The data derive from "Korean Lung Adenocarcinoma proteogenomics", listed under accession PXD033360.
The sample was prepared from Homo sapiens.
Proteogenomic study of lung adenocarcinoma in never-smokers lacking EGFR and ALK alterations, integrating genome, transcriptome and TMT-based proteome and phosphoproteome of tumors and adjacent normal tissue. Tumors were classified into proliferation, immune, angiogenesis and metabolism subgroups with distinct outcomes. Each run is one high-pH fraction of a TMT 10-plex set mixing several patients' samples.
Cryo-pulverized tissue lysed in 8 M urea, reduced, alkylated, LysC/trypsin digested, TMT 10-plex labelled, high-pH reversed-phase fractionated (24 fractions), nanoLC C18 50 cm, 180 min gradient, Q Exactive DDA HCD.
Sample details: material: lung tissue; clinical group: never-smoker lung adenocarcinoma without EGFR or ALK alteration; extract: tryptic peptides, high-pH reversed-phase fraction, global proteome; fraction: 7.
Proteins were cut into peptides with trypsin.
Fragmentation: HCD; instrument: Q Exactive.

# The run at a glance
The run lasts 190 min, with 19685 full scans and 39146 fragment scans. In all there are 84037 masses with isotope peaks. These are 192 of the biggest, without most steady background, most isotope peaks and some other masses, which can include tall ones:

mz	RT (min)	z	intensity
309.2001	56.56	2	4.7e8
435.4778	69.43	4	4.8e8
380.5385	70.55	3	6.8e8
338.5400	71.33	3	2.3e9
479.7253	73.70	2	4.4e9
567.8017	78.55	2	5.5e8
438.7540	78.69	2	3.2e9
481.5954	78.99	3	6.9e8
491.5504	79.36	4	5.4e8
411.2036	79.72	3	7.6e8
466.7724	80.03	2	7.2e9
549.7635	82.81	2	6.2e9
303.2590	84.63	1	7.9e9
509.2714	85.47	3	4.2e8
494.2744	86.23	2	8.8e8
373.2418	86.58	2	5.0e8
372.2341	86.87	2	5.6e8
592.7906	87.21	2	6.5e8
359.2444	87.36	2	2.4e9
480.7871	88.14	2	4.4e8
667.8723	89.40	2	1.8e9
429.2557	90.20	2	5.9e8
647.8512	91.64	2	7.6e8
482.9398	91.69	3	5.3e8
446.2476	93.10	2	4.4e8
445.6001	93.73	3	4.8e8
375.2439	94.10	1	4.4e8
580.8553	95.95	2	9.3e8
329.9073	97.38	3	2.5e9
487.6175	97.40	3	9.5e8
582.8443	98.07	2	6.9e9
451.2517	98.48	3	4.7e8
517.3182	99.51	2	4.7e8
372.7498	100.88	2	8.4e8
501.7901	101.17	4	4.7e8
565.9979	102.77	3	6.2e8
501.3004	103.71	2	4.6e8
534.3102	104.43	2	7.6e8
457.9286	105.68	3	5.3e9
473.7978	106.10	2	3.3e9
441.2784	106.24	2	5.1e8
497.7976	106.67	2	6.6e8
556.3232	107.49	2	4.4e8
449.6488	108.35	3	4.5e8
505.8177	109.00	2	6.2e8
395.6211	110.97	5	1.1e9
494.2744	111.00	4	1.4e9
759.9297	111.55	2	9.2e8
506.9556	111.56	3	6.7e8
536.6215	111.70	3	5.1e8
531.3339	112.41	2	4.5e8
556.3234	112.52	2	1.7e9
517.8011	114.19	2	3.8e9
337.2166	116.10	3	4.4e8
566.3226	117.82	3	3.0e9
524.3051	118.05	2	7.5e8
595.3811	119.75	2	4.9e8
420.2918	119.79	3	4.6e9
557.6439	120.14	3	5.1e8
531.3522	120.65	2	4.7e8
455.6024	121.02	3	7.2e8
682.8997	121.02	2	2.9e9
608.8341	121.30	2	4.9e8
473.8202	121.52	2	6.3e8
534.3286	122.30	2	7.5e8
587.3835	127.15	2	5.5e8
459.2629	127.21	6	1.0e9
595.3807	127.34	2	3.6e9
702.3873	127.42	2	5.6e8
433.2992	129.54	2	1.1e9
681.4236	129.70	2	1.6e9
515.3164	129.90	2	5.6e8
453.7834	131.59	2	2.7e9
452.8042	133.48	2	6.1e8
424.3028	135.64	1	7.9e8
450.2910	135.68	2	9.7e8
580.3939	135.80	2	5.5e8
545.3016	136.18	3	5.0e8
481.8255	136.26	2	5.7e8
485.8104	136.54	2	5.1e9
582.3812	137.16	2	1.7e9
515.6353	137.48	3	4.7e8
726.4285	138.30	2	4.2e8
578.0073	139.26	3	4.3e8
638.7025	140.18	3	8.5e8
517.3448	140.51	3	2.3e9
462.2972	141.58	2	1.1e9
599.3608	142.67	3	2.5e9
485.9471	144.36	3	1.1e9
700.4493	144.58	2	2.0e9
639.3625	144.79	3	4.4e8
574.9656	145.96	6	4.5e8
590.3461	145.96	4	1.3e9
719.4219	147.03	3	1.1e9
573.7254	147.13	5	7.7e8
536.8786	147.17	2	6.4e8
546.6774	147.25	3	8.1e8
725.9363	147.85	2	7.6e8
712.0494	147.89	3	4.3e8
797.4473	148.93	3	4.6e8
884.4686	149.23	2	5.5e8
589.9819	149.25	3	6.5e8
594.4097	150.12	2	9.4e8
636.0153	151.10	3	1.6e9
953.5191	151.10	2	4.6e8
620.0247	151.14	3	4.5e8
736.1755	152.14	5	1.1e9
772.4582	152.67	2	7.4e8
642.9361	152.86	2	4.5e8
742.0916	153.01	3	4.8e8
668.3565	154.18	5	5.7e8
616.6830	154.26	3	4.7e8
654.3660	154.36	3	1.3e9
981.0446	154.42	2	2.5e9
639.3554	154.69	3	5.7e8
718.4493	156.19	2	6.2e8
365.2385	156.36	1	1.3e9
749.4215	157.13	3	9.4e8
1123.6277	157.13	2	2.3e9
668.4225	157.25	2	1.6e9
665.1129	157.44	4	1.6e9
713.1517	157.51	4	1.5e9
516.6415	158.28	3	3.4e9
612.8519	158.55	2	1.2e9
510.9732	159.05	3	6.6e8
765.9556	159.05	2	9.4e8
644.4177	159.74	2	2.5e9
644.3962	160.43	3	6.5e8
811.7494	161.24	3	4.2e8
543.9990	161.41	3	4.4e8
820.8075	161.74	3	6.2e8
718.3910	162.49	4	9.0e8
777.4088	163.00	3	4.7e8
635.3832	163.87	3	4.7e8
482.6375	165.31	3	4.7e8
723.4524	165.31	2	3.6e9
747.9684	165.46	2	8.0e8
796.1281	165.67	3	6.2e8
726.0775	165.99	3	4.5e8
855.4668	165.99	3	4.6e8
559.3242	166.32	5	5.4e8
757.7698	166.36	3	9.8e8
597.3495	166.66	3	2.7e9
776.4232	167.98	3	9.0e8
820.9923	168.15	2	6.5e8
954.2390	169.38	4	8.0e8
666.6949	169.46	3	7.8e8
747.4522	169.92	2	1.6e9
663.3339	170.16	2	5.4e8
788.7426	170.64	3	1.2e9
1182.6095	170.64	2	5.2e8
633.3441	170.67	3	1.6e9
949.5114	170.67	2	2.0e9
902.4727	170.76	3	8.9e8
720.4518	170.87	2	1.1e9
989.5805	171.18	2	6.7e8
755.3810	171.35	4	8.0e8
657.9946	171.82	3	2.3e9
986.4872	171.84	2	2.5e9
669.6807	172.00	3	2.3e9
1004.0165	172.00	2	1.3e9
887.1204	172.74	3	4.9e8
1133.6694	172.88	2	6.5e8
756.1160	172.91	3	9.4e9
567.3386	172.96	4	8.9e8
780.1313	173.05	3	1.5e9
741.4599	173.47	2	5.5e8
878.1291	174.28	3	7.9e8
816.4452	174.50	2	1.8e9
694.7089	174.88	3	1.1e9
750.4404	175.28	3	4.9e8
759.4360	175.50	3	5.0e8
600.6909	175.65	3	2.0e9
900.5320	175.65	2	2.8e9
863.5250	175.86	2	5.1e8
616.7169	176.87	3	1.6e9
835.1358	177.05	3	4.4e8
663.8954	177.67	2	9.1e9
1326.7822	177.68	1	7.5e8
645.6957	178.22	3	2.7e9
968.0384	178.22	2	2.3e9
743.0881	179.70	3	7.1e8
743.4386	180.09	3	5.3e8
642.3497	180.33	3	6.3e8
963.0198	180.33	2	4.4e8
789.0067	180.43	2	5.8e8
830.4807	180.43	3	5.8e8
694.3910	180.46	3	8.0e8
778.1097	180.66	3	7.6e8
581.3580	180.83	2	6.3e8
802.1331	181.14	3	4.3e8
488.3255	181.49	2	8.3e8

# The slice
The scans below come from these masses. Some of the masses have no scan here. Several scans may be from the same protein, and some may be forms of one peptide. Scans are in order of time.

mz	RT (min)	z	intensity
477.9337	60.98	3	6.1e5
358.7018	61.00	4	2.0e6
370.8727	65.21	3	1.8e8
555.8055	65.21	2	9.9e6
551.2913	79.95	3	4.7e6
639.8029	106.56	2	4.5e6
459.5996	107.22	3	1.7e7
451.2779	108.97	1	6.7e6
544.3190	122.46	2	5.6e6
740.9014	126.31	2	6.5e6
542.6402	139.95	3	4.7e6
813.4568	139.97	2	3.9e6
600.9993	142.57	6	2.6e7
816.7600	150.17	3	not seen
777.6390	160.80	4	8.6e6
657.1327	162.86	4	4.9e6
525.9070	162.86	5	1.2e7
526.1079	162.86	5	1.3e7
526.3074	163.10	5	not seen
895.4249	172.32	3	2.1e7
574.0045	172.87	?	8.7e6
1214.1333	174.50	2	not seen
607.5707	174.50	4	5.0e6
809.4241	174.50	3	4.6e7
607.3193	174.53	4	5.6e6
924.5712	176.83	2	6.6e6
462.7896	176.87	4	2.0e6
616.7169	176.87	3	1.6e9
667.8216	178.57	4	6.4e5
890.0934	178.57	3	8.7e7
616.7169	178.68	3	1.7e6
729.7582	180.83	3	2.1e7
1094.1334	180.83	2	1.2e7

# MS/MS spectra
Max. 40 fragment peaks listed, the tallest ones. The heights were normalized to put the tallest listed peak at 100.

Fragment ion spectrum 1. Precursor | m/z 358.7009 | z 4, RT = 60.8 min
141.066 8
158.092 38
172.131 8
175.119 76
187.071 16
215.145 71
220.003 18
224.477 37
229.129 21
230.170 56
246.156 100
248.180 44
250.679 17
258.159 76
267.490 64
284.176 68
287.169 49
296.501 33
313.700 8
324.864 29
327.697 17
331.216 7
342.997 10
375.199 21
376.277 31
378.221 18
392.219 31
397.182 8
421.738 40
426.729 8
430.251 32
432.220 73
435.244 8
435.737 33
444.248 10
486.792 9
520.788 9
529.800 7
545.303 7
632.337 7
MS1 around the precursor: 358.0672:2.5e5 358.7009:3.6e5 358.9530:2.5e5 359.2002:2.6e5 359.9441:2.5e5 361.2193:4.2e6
Ions assigned: y_1+ +R = 175.119 | y_2+ +A = 246.156 | y_3+ +E = 375.199 | y_4+ +G = 432.220 | y_5+ +L = 545.303 | y_6+ +S = 632.337 | b_3+++ +[TMT6plex]-RRE = 224.477 | b_4+++ +E = 267.490 | b_5++ +S = 444.248 | b_5+++ = 296.501 | y_1-NH3+ = 158.092 | y_2-NH3+ = 229.129 | b_3-NH3++ = 327.697 | b_4-NH3++ = 392.219 | b_5-H2O++ = 435.244 | b_5-NH3++ = 435.737 | b_7-NH3++ = 520.788 | int. GE = 187.071 | tag ion = 230.170
Candidates:
1. [TMT6plex]-RREESLGEAR - 0.98

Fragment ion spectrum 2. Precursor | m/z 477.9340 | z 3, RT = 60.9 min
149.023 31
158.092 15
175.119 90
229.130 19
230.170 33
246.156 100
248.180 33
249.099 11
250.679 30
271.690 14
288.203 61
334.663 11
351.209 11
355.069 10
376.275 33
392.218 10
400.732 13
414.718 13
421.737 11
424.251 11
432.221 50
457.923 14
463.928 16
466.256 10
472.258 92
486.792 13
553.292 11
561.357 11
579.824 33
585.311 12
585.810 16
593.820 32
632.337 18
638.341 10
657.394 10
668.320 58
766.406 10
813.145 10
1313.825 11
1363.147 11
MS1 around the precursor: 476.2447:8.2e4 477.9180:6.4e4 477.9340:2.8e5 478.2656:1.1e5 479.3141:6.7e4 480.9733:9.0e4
Same neutral mass as scan 1, at another charge and at about the same time. The peaks in common include scan 1's y_1+, y_2+, y_4+ and y_6+.
Ions assigned: y_1+ +R = 175.119 | y_2+ +A = 246.156 | y_4+ +GE = 432.221 | y_6+ +SL = 632.337 | b_2++ +[TMT6plex]-RR = 271.690 | b_4++ +EE = 400.732 | b_8++ = 593.820 | y_1-NH3+ = 158.092 | y_2-NH3+ = 229.130 | b_4-NH3++ = 392.218 | b_8-NH3++ = 585.311 | precursor-NH3+++ = 472.258 | tag ion = 230.170 | b_8-NH3++ M+1 = 585.810
Candidates:
1. [TMT6plex]-RREESLGEAR - 0.95

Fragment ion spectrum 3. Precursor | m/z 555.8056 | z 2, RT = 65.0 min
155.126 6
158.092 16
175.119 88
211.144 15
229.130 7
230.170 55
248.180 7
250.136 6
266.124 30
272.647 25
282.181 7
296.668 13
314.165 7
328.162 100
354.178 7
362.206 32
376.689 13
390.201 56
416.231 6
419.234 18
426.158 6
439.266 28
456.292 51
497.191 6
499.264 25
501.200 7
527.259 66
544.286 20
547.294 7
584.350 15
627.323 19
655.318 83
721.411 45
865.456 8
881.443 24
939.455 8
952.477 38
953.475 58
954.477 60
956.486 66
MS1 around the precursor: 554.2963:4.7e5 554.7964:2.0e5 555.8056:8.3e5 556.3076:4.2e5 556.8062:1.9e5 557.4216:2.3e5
Ions assigned: y_1+ +R = 175.119 | y_4+ +PLA = 456.292 | y_5+ +Q = 584.350 | y_6+ +H = 721.411 | b_1+ +[TMT6plex]-C[Carbamidomethyl] = 390.201 | b_2+ +H = 527.259 | b_3+ +Q = 655.318 | b_4++ +P = 376.689 | b_5+ +L = 865.456 | y_1-NH3+ = 158.092 | y_2-NH3+ = 229.130 | y_4-NH3+ = 439.266 | a_1+ = 362.206 | a_2+ = 499.264 | a_3+ = 627.323 | precursor-NH3++ = 547.294 | int. PL = 211.144 | int. HQ = 266.124 | int. PLA = 282.181 | tag ion = 230.170
Candidates:
1. [TMT6plex]-C[Carbamidomethyl]HQPLAR - 0.99

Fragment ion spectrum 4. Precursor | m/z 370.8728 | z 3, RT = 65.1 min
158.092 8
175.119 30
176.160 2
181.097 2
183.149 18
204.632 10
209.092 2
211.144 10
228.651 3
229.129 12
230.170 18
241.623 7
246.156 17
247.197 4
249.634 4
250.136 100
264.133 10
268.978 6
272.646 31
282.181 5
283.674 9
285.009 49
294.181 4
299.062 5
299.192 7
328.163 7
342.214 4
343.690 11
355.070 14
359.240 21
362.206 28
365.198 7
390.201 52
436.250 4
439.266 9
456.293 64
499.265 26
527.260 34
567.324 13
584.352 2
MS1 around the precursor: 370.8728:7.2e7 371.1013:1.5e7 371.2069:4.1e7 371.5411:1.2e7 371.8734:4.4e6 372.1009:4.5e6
Same neutral mass as scan 3, at another charge and at about the same time. Shared peaks include scan 3's b_1+, b_2+, y_1+, y_4+ and y_5+.
Ions assigned: y_1+ +R = 175.119 | y_2+ +A = 246.156 | y_3+ +L = 359.240 | y_4+ +P = 456.293 | y_4++ = 228.651 | y_5+ +Q = 584.352 | b_1+ +[TMT6plex]-C[Carbamidomethyl] = 390.201 | b_2+ +H = 527.260 | b_2++ = 264.133 | b_3++ +Q = 328.163 | y_1-NH3+ = 158.092 | y_2-NH3+ = 229.129 | y_3-NH3+ = 342.214 | y_4-NH3+ = 439.266 | y_5-NH3+ = 567.324 | a_1+ = 362.206 | a_2+ = 499.265 | precursor-NH3+++ = 365.198 | int. PL-CO = 183.149 | int. PL = 211.144 | int. PLA = 282.181 | tag ion = 230.170
Candidates:
1. [TMT6plex]-C[Carbamidomethyl]HQPLAR - 0.99

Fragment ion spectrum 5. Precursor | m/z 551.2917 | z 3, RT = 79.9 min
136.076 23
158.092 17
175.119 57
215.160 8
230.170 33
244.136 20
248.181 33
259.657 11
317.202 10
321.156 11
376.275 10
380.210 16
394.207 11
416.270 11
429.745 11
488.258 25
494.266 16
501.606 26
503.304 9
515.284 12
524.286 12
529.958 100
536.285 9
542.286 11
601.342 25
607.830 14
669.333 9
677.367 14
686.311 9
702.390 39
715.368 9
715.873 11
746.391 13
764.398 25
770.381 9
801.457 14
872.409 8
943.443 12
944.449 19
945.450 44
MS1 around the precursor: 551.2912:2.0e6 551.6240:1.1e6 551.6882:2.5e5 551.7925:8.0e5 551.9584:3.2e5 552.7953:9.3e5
Ions assigned: y_1+ +R = 175.119 | y_4+ +NQA = 488.258 | y_5+ +L = 601.342 | y_6+ +T = 702.390 | y_7+ +V = 801.457 | y_1-NH3+ = 158.092 | precursor-CH4SO+++ = 529.958 | tag ion = 230.170
Candidates:
1. [TMT6plex]-RC[Carbamidomethyl]M[Oxidation]GTVTLNQAR - 0.90

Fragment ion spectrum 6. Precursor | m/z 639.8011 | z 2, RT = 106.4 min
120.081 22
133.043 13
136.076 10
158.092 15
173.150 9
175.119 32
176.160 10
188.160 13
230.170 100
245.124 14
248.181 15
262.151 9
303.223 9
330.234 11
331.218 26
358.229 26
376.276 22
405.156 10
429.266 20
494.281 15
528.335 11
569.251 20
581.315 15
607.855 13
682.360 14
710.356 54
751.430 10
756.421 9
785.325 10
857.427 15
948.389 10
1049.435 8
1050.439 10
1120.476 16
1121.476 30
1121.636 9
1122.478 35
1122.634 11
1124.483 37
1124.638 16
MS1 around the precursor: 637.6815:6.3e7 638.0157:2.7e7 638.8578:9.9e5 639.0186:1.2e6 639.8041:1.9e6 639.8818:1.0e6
Ions assigned: y_1+ +R = 175.119 | y_2+ +S = 262.151 | y_4+ +FC[Carbamidomethyl] = 569.251 | y_6+ +SE = 785.325 | y_7+ +Y = 948.389 | b_1+ +[TMT6plex]-T = 331.218 | b_2+ +Y = 494.281 | b_3+ +S = 581.315 | b_4+ +E = 710.356 | b_5+ +F = 857.427 | y_1-NH3+ = 158.092 | y_2-NH3+ = 245.124 | y_3-NH3+ = 405.156 | a_1+ = 303.223 | a_4+ = 682.360 | Imm-F = 120.081 | Imm-C(cam) = 133.043 | Imm-Y = 136.076 | tag ion = 230.170
Candidates:
1. [TMT6plex]-TYSEFC[Carbamidomethyl]SR - 0.99

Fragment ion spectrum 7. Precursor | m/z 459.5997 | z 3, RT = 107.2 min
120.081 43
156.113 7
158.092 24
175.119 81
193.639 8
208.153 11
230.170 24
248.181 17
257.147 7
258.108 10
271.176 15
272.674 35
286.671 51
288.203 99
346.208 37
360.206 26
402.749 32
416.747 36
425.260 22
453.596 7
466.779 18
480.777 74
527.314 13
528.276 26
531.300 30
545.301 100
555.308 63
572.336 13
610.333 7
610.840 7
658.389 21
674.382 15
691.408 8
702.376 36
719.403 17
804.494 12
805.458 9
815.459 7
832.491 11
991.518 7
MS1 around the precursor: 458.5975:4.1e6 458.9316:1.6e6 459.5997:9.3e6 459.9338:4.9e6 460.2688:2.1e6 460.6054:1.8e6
Ions assigned: y_1+ +R = 175.119 | y_2+ +I = 288.203 | y_4+ +QE = 545.301 | y_5+ +I = 658.389 | y_6+ +F = 805.458 | y_8+ +GE = 991.518 | b_1++ +[TMT6plex]-R = 193.639 | b_3+ +GE = 572.336 | b_3++ = 286.671 | b_4+ +F = 719.403 | b_4++ = 360.206 | b_5+ +I = 832.491 | b_5++ = 416.747 | b_6++ +Q = 480.777 | y_1-NH3+ = 158.092 | y_2-NH3+ = 271.176 | y_4-NH3+ = 528.276 | b_3-NH3+ = 555.308 | b_4-NH3+ = 702.376 | b_5-NH3+ = 815.459 | a_4+ = 691.408 | a_5+ = 804.494 | precursor-H2O+++ = 453.596 | int. QE = 258.108 | Imm-F = 120.081 | tag ion = 230.170
Candidates:
1. [TMT6plex]-RGEFIQEIR - 0.99

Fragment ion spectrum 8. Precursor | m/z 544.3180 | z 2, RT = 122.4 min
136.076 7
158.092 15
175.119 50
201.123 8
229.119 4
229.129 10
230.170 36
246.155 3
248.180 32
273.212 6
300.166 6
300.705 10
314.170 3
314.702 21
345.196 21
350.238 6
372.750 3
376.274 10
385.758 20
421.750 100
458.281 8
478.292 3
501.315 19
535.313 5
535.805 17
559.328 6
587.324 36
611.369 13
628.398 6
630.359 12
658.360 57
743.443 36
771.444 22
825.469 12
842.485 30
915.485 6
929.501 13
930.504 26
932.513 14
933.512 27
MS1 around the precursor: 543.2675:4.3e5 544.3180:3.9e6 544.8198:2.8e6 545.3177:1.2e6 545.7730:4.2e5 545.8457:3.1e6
Ions assigned: y_1+ +R = 175.119 | y_2+ +A = 246.155 | y_5+ +AIA = 501.315 | y_6+ +E = 630.359 | y_7+ +L = 743.443 | b_1+ +[TMT6plex]-D = 345.196 | b_2+ +L = 458.281 | b_3+ +E = 587.324 | b_4+ +A = 658.360 | b_5+ +I = 771.444 | b_6+ +A = 842.485 | y_1-NH3+ = 158.092 | y_2-NH3+ = 229.129 | y_3-NH3+ = 300.166 | a_3+ = 559.328 | precursor-H2O++ = 535.313 | precursor-NH3++ = 535.805 | int. LEA = 314.170 | tag ion = 230.170
Candidates:
1. [TMT6plex]-DLEAIAAR - 0.99

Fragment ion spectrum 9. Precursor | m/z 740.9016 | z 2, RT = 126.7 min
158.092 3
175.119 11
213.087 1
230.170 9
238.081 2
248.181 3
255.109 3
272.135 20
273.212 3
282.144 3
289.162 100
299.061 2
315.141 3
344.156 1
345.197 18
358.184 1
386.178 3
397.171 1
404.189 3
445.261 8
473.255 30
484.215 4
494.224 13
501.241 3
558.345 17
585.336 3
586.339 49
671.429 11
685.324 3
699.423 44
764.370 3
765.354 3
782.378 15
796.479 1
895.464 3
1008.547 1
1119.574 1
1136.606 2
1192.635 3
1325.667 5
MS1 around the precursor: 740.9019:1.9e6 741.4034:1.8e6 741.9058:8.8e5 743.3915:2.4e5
Ions assigned: nothing assigned
Candidates: none found

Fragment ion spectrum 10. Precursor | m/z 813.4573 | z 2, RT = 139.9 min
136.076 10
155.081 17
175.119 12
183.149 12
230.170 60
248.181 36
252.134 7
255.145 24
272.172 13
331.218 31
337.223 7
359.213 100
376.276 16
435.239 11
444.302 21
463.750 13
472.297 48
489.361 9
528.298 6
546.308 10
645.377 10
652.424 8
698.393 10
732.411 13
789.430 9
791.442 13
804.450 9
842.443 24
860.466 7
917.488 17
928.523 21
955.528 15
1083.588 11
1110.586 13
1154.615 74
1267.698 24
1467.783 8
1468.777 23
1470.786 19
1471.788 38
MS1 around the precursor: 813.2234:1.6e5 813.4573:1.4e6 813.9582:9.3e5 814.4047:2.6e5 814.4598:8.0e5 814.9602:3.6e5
Ions assigned: y_1+ +R = 175.119 | y_2+ +P = 272.172 | y_9+ = 928.523 | y_11+ +PE = 1154.615 | y_12+ +L = 1267.698 | b_1+ +[TMT6plex]-E = 359.213 | b_2+ +L = 472.297 | b_4+ +PE = 698.393 | b_6+ +SG = 842.443 | b_7+ +I = 955.528 | b_8+ +Q = 1083.588 | y_2-NH3+ = 255.145 | a_1+ = 331.218 | a_2+ = 444.302 | precursor-H2O++ = 804.450 | tag ion = 230.170
Candidates:
1. [TMT6plex]-ELPESGIQLGTPR - 0.99

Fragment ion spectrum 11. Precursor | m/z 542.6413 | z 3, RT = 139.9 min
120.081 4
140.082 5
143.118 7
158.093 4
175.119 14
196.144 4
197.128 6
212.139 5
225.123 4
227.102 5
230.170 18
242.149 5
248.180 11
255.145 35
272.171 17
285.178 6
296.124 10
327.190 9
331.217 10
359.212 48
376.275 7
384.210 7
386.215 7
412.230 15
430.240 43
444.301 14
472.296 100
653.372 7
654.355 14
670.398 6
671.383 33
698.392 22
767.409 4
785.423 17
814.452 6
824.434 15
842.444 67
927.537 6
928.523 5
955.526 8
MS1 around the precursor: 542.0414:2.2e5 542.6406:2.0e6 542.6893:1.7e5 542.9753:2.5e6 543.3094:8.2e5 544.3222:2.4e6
Same neutral mass as scan 10, at another charge and at about the same time. Shared peaks include that scan's b_1+, b_2+, b_4+, b_6+, b_7+, y_1+, y_2+ and y_9+.
Ions assigned: y_1+ +R = 175.119 | y_2+ +P = 272.171 | y_4+ +GT = 430.240 | y_6+ +QL = 671.383 | y_9+ +SGI = 928.523 | b_1+ +[TMT6plex]-E = 359.212 | b_2+ +L = 472.296 | b_4+ +PE = 698.392 | b_5+ +S = 785.423 | b_6+ +G = 842.444 | b_7+ +I = 955.526 | y_1-NH3+ = 158.093 | y_2-NH3+ = 255.145 | y_4-H2O+ = 412.230 | y_6-H2O+ = 653.372 | y_6-NH3+ = 654.355 | y_6-H2O++ = 327.190 | b_5-H2O+ = 767.409 | b_6-H2O+ = 824.434 | a_1+ = 331.217 | a_2+ = 444.301 | a_4+ = 670.398 | a_6+ = 814.452 | a_7+ = 927.537 | int. PE = 227.102 | int. IQ = 242.149 | tag ion = 230.170
Candidates:
1. [TMT6plex]-ELPESGIQLGTPR - 0.99

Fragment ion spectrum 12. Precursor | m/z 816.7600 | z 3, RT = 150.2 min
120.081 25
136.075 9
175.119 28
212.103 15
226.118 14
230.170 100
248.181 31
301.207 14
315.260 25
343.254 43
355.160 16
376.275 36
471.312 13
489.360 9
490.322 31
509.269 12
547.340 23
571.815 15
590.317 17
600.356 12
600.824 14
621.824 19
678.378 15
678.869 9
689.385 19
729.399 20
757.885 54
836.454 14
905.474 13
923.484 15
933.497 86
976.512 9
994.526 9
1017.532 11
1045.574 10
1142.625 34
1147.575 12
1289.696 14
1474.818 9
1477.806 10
Ions assigned: y_1+ +R = 175.119 | y_7+ = 933.497 | b_1+ +[TMT6plex]-A = 301.207 | b_3+ +LG = 471.312 | b_4+ +E = 600.356 | b_5+ +E = 729.399 | b_9++ = 600.824 | b_12++ +QAD = 757.885 | Imm-F = 120.081 | tag ion = 230.170
Candidates:
1. [TMT6plex]-ALGEEVTRDQADPQC[Carbamidomethyl]LFLR via the M+1 peak - 0.90

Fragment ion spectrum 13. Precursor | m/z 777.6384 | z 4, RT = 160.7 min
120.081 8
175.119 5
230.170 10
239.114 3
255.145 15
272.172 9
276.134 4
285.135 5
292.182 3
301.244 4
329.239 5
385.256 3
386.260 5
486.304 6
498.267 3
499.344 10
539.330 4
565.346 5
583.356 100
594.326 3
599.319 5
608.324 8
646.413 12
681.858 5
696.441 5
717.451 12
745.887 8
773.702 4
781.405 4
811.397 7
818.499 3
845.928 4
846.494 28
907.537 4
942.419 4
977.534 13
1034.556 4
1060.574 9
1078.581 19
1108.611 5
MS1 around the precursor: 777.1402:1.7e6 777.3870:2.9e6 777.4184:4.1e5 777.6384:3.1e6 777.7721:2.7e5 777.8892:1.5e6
Ions assigned: y_1+ +R = 175.119 | y_2+ +P = 272.172 | y_3+ +L = 385.256 | y_4+ +T = 486.304 | y_5+ +P = 583.356 | y_5++ = 292.182 | y_6+ +L = 696.441 | b_1+ +[TMT6plex]-V = 329.239 | b_2+ +G = 386.260 | b_3+ +L = 499.344 | b_4+ +F = 646.413 | b_5+ +A = 717.451 | b_6+ +E = 846.494 | b_7+ +M = 977.534 | b_8+ +T = 1078.581 | b_9++ +H = 608.324 | b_10++ +F = 681.858 | b_11++ +Q = 745.887 | b_12++ +A = 781.405 | b_13++ +E = 845.928 | y_2-NH3+ = 255.145 | y_5-H2O+ = 565.346 | y_9-CH4SO+ = 907.537 | y_12-CH4SO+ = 1108.611 | b_8-H2O+ = 1060.574 | b_9-H2O++ = 599.319 | a_1+ = 301.244 | a_6+ = 818.499 | int. TH = 239.114 | int. FQ = 276.134 | int. HF = 285.135 | Imm-F = 120.081 | tag ion = 230.170
Candidates:
1. [TMT6plex]-VGLFAEMTHFQAEEDGGSGM[Oxidation]ALPTLPR via the M+1 peak - 0.99

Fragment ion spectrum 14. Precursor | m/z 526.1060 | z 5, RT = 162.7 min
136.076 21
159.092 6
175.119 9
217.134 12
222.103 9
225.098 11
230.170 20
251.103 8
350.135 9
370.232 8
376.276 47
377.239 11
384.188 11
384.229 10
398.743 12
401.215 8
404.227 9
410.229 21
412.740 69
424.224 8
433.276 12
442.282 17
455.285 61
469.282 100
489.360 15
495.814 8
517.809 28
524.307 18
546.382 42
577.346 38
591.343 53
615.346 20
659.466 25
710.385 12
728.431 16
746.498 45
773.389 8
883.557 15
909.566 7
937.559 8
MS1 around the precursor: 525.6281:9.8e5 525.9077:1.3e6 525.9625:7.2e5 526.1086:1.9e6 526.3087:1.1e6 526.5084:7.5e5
Ions assigned: y_1+ +K[TMT6plex] = 376.276 | y_2+ +L = 489.360 | y_3+ +G = 546.382 | y_4+ +L = 659.466 | y_5+ +S = 746.498 | y_6+ +H = 883.557 | y_6++ = 442.282 | b_4++ = 384.229 | b_5++ +G = 412.740 | b_6+ +I = 937.559 | b_6++ = 469.282 | b_7++ +P = 517.809 | b_8++ +F = 591.343 | y_6-H2O++ = 433.276 | b_5-NH3++ = 404.227 | a_6+ = 909.566 | int. HS = 225.098 | int. ADY = 350.135 | Imm-Y = 136.076 | tag ion = 230.170
Candidates:
1. [TMT6plex]-RFPHGIPFLADYVHSLGLK[TMT6plex] via the M+1 peak - 0.99

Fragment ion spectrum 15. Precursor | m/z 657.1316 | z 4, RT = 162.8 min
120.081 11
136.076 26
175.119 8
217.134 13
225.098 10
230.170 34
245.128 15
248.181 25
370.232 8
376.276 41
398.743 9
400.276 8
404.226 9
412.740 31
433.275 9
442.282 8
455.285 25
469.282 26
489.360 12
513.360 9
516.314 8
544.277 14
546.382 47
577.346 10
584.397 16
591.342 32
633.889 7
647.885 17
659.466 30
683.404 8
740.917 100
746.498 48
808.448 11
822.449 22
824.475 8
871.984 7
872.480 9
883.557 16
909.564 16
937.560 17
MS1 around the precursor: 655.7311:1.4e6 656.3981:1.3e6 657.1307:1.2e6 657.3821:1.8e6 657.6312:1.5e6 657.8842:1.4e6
Ions assigned: y_1+ +K[TMT6plex] = 376.276 | y_2+ +L = 489.360 | y_3+ +G = 546.382 | y_4+ +L = 659.466 | y_5+ +S = 746.498 | y_6+ +H = 883.557 | y_6++ = 442.282 | b_5+ = 824.475 | b_5++ = 412.740 | b_6+ +I = 937.560 | b_6++ = 469.282 | b_8++ +PF = 591.342 | b_9++ +L = 647.885 | b_10++ +A = 683.404 | b_11++ +D = 740.917 | b_12++ +Y = 822.449 | b_13++ +V = 871.984 | y_6-H2O++ = 433.275 | b_2-NH3+ = 516.314 | b_5-NH3++ = 404.226 | a_6+ = 909.564 | int. FP-CO = 217.134 | int. HS = 225.098 | int. FP = 245.128 | int. PFLAD = 544.277 | Imm-F = 120.081 | Imm-Y = 136.076 | tag ion = 230.170 | b_13++ M+1 = 872.480
Candidates:
1. [TMT6plex]-RFPHGIPFLADYVHSLGLK[TMT6plex] - 0.99

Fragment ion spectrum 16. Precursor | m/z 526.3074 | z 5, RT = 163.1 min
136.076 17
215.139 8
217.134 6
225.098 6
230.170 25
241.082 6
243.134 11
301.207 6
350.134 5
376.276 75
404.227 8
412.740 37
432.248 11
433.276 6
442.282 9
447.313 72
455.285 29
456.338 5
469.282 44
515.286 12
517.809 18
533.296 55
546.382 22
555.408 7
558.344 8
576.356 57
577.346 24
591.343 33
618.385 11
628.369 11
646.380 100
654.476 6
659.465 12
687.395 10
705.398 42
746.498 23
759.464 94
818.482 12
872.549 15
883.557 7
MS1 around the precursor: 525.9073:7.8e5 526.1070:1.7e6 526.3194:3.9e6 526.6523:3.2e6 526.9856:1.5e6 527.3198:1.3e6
Ions assigned: y_1+ +K[TMT6plex] = 376.276 | y_3+ +GL = 546.382 | y_4+ +L = 659.465 | y_5+ +S = 746.498 | y_6+ +H = 883.557 | y_6++ = 442.282 | b_5++ = 412.740 | b_6++ +I = 469.282 | b_7++ +P = 517.809 | b_8++ +F = 591.343 | y_6-H2O++ = 433.276 | b_5-NH3++ = 404.227 | int. ADY = 350.134 | Imm-Y = 136.076 | tag ion = 230.170
Candidates:
1. [TMT6plex]-RFPHGIPFLADYVHSLGLK[TMT6plex] via the M+2 peak - 0.98

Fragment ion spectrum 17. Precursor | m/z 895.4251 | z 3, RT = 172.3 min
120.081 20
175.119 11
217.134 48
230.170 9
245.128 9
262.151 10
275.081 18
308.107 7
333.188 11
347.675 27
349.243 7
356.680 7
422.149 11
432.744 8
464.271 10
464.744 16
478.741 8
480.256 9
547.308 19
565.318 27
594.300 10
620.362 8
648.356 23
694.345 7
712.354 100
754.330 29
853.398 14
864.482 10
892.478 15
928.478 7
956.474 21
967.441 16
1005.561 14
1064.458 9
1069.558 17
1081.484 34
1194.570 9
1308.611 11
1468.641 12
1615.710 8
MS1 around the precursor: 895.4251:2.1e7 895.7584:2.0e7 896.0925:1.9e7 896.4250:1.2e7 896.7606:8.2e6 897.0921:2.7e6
Ions assigned: y_1+ +R = 175.119 | y_2+ +S = 262.151 | y_3+ +A = 333.188 | y_4+ +F = 480.256 | y_5+ +N = 594.300 | y_6+ +C[Carbamidomethyl] = 754.330 | y_7+ +V = 853.398 | y_8+ +N = 967.441 | y_9+ +N = 1081.484 | y_10+ +I = 1194.570 | y_11+ +N = 1308.611 | y_12+ +C[Carbamidomethyl] = 1468.641 | y_13+ +F = 1615.710 | b_2+ +[TMT6plex]-FS = 464.271 | b_3+ +T = 565.318 | b_4+ +M[Oxidation] = 712.354 | b_6+ +PF = 956.474 | b_7+ +L = 1069.558 | y_9-NH3+ = 1064.458 | b_3-H2O+ = 547.308 | b_4-CH4SO+ = 648.356 | b_4-H2O+ = 694.345 | b_6-CH4SO+ = 892.478 | b_7-CH4SO+ = 1005.561 | a_1+ = 349.243 | a_6+ = 928.478 | int. PF-CO = 217.134 | int. PF = 245.128 | int. C[Carbamidomethyl]N = 275.081 | int. FC[Carbamidomethyl] = 308.107 | int. FC[Carbamidomethyl]N = 422.149 | Imm-F = 120.081 | tag ion = 230.170
Candidates:
1. [TMT6plex]-FSTM[Oxidation]PFLFC[Carbamidomethyl]NINNVC[Carbamidomethyl]NFASR - 0.99

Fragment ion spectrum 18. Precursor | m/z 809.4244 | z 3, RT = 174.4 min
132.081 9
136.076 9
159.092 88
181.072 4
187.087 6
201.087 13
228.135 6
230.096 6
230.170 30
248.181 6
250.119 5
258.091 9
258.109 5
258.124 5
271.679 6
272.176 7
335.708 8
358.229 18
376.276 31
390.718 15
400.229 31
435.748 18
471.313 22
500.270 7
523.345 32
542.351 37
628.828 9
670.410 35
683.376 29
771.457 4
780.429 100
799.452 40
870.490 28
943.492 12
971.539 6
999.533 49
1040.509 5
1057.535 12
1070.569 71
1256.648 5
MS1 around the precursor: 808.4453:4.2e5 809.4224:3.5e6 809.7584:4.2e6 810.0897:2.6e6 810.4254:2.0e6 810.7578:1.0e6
Ions assigned: y_1+ +K[TMT6plex] = 376.276 | y_2+ +F = 523.345 | y_3+ +C[Carbamidomethyl] = 683.376 | y_4+ +P = 780.429 | y_4++ = 390.718 | y_5+ +Y = 943.492 | y_6+ +N = 1057.535 | b_1+ +[TMT6plex]-Q = 358.229 | b_2+ +L = 471.313 | b_3+ +A = 542.351 | b_4+ +Q = 670.410 | b_5+ +E = 799.452 | b_6+ +A = 870.490 | b_7+ +E = 999.533 | b_8+ +A = 1070.569 | b_9+ +W = 1256.648 | y_6-NH3+ = 1040.509 | a_5+ = 771.457 | a_7+ = 971.539 | int. EA = 201.087 | int. LN = 228.135 | int. PC[Carbamidomethyl]-CO = 230.096 | int. PC[Carbamidomethyl] = 258.091 | int. QE = 258.109 | int. AW = 258.124 | Imm-Y = 136.076 | Imm-W = 159.092 | tag ion = 230.170
Candidates:
1. [TMT6plex]-QLAQEAEAWLNYPC[Carbamidomethyl]FK[TMT6plex] - 0.99

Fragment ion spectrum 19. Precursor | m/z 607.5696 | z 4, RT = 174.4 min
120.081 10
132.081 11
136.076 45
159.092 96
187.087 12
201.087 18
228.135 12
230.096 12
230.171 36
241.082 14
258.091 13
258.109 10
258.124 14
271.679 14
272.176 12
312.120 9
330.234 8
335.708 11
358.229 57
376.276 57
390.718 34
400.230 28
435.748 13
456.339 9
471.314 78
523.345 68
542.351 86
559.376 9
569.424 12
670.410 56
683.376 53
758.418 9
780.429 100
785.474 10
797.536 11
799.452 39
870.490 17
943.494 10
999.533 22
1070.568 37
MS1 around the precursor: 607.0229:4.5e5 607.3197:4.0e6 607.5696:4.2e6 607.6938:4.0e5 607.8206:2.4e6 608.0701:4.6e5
Ions assigned: y_1+ +K[TMT6plex] = 376.276 | y_2+ +F = 523.345 | y_3+ +C[Carbamidomethyl] = 683.376 | y_4+ +P = 780.429 | y_4++ = 390.718 | y_5+ +Y = 943.494 | b_1+ +[TMT6plex]-Q = 358.229 | b_2+ +L = 471.314 | b_3+ +A = 542.351 | b_4+ +Q = 670.410 | b_5+ +E = 799.452 | b_6+ +A = 870.490 | b_7+ +E = 999.533 | b_8+ +A = 1070.568 | a_1+ = 330.234 | int. EA = 201.087 | int. LN = 228.135 | int. PC[Carbamidomethyl]-CO = 230.096 | int. PC[Carbamidomethyl] = 258.091 | int. QE = 258.109 | int. AW = 258.124 | Imm-F = 120.081 | Imm-Y = 136.076 | Imm-W = 159.092 | tag ion = 230.171
Candidates:
1. [TMT6plex]-QLAQEAEAWLNYPC[Carbamidomethyl]FK[TMT6plex] via the M+1 peak - 0.98

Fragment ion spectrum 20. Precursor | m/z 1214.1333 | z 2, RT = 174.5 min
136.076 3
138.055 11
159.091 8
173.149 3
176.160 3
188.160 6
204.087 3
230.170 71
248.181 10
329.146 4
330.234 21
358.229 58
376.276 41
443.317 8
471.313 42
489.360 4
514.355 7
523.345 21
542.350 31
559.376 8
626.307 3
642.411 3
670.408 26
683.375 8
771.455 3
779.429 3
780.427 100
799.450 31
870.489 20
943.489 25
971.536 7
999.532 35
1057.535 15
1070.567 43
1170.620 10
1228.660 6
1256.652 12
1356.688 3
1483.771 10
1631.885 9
Ions assigned: y_1+ +K[TMT6plex] = 376.276 | y_2+ +F = 523.345 | y_3+ +C[Carbamidomethyl] = 683.375 | y_4+ +P = 780.427 | y_5+ +Y = 943.489 | y_6+ +N = 1057.535 | y_7+ +L = 1170.620 | y_8+ +W = 1356.688 | b_1+ +[TMT6plex]-Q = 358.229 | b_2+ +L = 471.313 | b_3+ +A = 542.350 | b_4+ +Q = 670.408 | b_5+ +E = 799.450 | b_6+ +A = 870.489 | b_7+ +E = 999.532 | b_8+ +A = 1070.567 | b_9+ +W = 1256.652 | b_11+ +LN = 1483.771 | a_1+ = 330.234 | a_2+ = 443.317 | a_3+ = 514.355 | a_4+ = 642.411 | a_5+ = 771.455 | a_7+ = 971.536 | a_9+ = 1228.660 | int. AQE = 329.146 | Imm-Y = 136.076 | Imm-W = 159.091 | tag ion = 230.170
Candidates:
1. [TMT6plex]-QLAQEAEAWLNYPC[Carbamidomethyl]FK[TMT6plex] via the M+1 peak - 0.99

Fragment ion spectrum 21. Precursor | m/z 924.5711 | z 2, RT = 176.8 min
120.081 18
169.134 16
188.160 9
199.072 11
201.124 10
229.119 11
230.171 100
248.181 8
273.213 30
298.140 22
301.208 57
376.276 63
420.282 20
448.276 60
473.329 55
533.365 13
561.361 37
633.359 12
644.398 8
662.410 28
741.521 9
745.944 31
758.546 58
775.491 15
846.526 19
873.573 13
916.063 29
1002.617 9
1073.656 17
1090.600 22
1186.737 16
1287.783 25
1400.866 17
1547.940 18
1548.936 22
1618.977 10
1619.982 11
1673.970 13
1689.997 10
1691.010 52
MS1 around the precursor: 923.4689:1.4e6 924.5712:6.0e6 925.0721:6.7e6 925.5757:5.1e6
Ions assigned: y_1+ +K[TMT6plex] = 376.276 | y_4+ +ILR = 758.546 | y_5+ +D = 873.573 | y_6+ +E = 1002.617 | y_7+ +A = 1073.656 | y_8+ +L = 1186.737 | y_9+ +T = 1287.783 | y_9++ = 644.398 | y_10+ +L = 1400.866 | y_11+ +F = 1547.940 | b_1+ +[TMT6plex]-A = 301.208 | b_2+ +F = 448.276 | b_3+ +L = 561.361 | b_4+ +T = 662.410 | b_5+ +L = 775.491 | b_6+ +A = 846.526 | b_8+ +ED = 1090.600 | y_4-NH3+ = 741.521 | a_1+ = 273.213 | a_2+ = 420.282 | a_3+ = 533.365 | precursor-NH3++ = 916.063 | int. DI-CO = 201.124 | int. DI = 229.119 | Imm-F = 120.081 | tag ion = 230.171 | y_11+ M+1 = 1548.936
Candidates:
1. [TMT6plex]-AFLTLAEDILRK[TMT6plex] - 0.99

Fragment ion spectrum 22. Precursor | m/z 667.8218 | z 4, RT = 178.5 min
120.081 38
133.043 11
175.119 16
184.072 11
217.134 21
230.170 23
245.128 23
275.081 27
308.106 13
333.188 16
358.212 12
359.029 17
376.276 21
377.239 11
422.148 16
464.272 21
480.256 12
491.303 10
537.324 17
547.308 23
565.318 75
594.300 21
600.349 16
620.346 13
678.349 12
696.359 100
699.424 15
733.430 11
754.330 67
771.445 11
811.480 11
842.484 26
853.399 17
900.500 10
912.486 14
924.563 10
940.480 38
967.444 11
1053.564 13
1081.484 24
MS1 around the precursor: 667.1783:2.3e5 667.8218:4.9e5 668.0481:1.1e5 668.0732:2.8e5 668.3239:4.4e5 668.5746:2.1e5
Against scan 17, this peptide measures about 16.00 Da lighter. Recurring here: that scan's y_1+, y_3+, y_4+, y_5+, y_6+, y_7+, y_8+ and y_9+. Shifted by that mass: that scan's b_4+ to 696.359, b_6+ to 940.480, b_7+ to 1053.564.
Ions assigned: y_1+ +R = 175.119 | y_3+ +AS = 333.188 | y_4+ +F = 480.256 | y_5+ +N = 594.300 | y_6+ +C[Carbamidomethyl] = 754.330 | y_7+ +V = 853.399 | y_8+ +N = 967.444 | y_9+ +N = 1081.484 | b_1+ +[TMT6plex]-F = 377.239 | b_2+ +S = 464.272 | b_3+ +T = 565.318 | b_4+ +M = 696.359 | b_6+ +PF = 940.480 | b_7+ +L = 1053.564 | b_3-H2O+ = 547.308 | b_4-H2O+ = 678.349 | a_3+ = 537.324 | a_6+ = 912.486 | int. PF-CO = 217.134 | int. PF = 245.128 | int. C[Carbamidomethyl]N = 275.081 | int. FC[Carbamidomethyl] = 308.106 | int. PFL = 358.212 | int. FC[Carbamidomethyl]N = 422.148 | Imm-F = 120.081 | Imm-C(cam) = 133.043 | tag ion = 230.170
Candidates:
1. [TMT6plex]-FSTMPFLFC[Carbamidomethyl]NINNVC[Carbamidomethyl]NFASR - 0.99

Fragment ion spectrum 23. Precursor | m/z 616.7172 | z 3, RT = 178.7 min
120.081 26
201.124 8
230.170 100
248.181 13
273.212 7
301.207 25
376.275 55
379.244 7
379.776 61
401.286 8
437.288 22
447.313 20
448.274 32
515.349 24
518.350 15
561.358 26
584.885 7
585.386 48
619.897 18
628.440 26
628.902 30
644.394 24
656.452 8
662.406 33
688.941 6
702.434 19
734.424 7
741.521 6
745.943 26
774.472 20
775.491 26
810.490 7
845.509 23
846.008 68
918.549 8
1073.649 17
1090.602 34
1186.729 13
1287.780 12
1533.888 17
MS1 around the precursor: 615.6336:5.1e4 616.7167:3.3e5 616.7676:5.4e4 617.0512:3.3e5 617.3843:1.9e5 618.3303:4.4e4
The same neutral mass as scan 21, in a different charge state, but 2 min later. Recurring here: that scan's b_4+, b_5+, b_8+, y_1+, y_7+, y_8+, y_9+ and y_9++.
Ions assigned: y_1+ +K[TMT6plex] = 376.275 | y_4++ +ILR = 379.776 | y_5++ +D = 437.288 | y_7+ +AE = 1073.649 | y_8+ +L = 1186.729 | y_9+ +T = 1287.780 | y_9++ = 644.394 | y_11++ +FL = 774.472 | b_1+ +[TMT6plex]-A = 301.207 | b_2+ +F = 448.274 | b_3+ +L = 561.358 | b_4+ +T = 662.406 | b_5+ +L = 775.491 | b_8+ +AED = 1090.602 | y_2-NH3+ = 515.349 | y_4-NH3+ = 741.521 | a_1+ = 273.212 | Imm-F = 120.081 | tag ion = 230.170
Candidates:
1. [TMT6plex]-AFLTLAEDILRK[TMT6plex] - 0.99

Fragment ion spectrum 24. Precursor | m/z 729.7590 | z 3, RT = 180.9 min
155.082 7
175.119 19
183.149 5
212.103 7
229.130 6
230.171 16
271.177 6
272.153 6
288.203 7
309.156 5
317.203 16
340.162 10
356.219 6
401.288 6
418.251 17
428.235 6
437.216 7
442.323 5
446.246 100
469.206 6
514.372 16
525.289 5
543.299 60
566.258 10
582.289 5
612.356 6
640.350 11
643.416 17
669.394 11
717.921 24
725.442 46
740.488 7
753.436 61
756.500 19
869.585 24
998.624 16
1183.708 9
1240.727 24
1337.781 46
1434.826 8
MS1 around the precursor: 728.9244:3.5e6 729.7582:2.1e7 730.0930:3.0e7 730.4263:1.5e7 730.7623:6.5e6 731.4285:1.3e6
Ions assigned: y_1+ +R = 175.119 | y_2+ +L = 288.203 | y_3+ +L = 401.288 | y_4+ +L = 514.372 | y_5+ +E = 643.416 | y_6+ +L = 756.500 | y_7+ +L = 869.585 | y_8+ +E = 998.624 | y_10+ +GQ = 1183.708 | y_11+ +G = 1240.727 | y_12+ +P = 1337.781 | y_12++ = 669.394 | y_13+ +P = 1434.826 | y_13++ = 717.921 | b_1+ +[TMT6plex]-S = 317.203 | b_2+ +E = 446.246 | b_3+ +P = 543.299 | b_4+ +P = 640.350 | b_5+ +L = 753.436 | y_2-NH3+ = 271.177 | y_11-NH3++ = 612.356 | b_2-H2O+ = 428.235 | b_3-H2O+ = 525.289 | a_2+ = 418.251 | a_5+ = 725.442 | int. PG = 155.082 | int. PGG = 212.103 | int. PPGG = 309.156 | int. PGGQ = 340.162 | int. ELL = 356.219 | int. PPGGQ = 437.216 | int. PGGQE = 469.206 | int. PPGGQE = 566.258 | int. PGGQEL = 582.289 | tag ion = 230.171
Candidates:
1. [TMT6plex]-SEPPLPPGGQELLELLLR - 0.99

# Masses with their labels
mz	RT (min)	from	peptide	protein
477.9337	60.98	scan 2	[TMT6plex]-RREESLGEAR	SPTBN2
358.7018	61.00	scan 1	[TMT6plex]-RREESLGEAR	SPTBN2
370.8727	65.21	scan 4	[TMT6plex]-C[Carbamidomethyl]HQPLAR	ZYX
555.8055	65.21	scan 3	[TMT6plex]-C[Carbamidomethyl]HQPLAR	ZYX
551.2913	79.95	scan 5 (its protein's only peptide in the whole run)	[TMT6plex]-RC[Carbamidomethyl]M[Oxidation]GTVTLNQAR	CAMP (rests on one peptide)
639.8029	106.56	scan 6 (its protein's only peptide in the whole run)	[TMT6plex]-TYSEFC[Carbamidomethyl]SR	ARHGEF2 (rests on one peptide)
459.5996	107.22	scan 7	[TMT6plex]-RGEFIQEIR	OAS1
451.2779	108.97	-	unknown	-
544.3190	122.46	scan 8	[TMT6plex]-DLEAIAAR	SPTBN2
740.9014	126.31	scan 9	unknown	-
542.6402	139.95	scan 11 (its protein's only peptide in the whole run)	[TMT6plex]-ELPESGIQLGTPR	EIF2B4 (rests on one peptide)
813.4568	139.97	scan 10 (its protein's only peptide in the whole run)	[TMT6plex]-ELPESGIQLGTPR	EIF2B4 (rests on one peptide)
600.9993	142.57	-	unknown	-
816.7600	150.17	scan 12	[TMT6plex]-ALGEEVTRDQADPQC[Carbamidomethyl]LFLR via the M+1 peak	SPTBN2
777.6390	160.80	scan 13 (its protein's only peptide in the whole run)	[TMT6plex]-VGLFAEMTHFQAEEDGGSGM[Oxidation]ALPTLPR via the M+1 peak	ARHGEF2 (rests on one peptide)
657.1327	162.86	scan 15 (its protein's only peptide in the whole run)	[TMT6plex]-RFPHGIPFLADYVHSLGLK[TMT6plex]	NAGA (rests on one peptide)
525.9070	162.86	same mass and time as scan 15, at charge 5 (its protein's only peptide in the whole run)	[TMT6plex]-RFPHGIPFLADYVHSLGLK[TMT6plex]	NAGA (rests on one peptide)
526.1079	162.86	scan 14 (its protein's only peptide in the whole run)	[TMT6plex]-RFPHGIPFLADYVHSLGLK[TMT6plex] via the M+1 peak	NAGA (rests on one peptide)
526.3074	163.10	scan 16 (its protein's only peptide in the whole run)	[TMT6plex]-RFPHGIPFLADYVHSLGLK[TMT6plex] via the M+2 peak	NAGA (rests on one peptide)
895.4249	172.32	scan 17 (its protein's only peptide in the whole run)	[TMT6plex]-FSTM[Oxidation]PFLFC[Carbamidomethyl]NINNVC[Carbamidomethyl]NFASR	COL4A1 (rests on one peptide)
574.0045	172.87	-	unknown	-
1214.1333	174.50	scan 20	[TMT6plex]-QLAQEAEAWLNYPC[Carbamidomethyl]FK[TMT6plex] via the M+1 peak	OAS1
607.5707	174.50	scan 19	[TMT6plex]-QLAQEAEAWLNYPC[Carbamidomethyl]FK[TMT6plex] via the M+1 peak	OAS1
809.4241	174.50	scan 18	[TMT6plex]-QLAQEAEAWLNYPC[Carbamidomethyl]FK[TMT6plex]	OAS1
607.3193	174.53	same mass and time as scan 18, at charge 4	[TMT6plex]-QLAQEAEAWLNYPC[Carbamidomethyl]FK[TMT6plex]	OAS1
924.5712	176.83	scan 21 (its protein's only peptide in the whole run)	[TMT6plex]-AFLTLAEDILRK[TMT6plex]	RAB10 (rests on one peptide)
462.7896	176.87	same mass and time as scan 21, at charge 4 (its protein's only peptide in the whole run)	[TMT6plex]-AFLTLAEDILRK[TMT6plex]	RAB10 (rests on one peptide)
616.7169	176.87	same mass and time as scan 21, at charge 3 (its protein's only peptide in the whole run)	[TMT6plex]-AFLTLAEDILRK[TMT6plex]	RAB10 (rests on one peptide)
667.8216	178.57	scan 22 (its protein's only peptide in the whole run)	[TMT6plex]-FSTMPFLFC[Carbamidomethyl]NINNVC[Carbamidomethyl]NFASR	COL4A1 (rests on one peptide)
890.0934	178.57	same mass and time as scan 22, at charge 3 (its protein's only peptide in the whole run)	[TMT6plex]-FSTMPFLFC[Carbamidomethyl]NINNVC[Carbamidomethyl]NFASR	COL4A1 (rests on one peptide)
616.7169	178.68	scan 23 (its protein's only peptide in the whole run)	[TMT6plex]-AFLTLAEDILRK[TMT6plex]	RAB10 (rests on one peptide)
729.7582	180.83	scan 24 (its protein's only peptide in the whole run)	[TMT6plex]-SEPPLPPGGQELLELLLR	GPSM3 (rests on one peptide)
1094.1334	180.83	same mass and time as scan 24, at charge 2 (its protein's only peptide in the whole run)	[TMT6plex]-SEPPLPPGGQELLELLLR	GPSM3 (rests on one peptide)

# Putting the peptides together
- Scans 1, 2, 8 and 12: 3 peptides of Spectrin beta chain, non-erythrocytic 2 (SPTBN2, O15020). These scans cover residues 1007-1014, 1056-1065 and 1126-1144 of its 2390 residues.
- Scans 6 and 13: 2 peptides of Rho guanine nucleotide exchange factor 2 (ARHGEF2, Q92974). These scans cover residues 337-344 and 612-638 of its 986 residues.
- Scans 7, 18, 19 and 20: 2 peptides of 2'-5'-oligoadenylate synthase 1 (OAS1, P00973). These scans cover residues 95-103 and 318-333 of its 400 residues.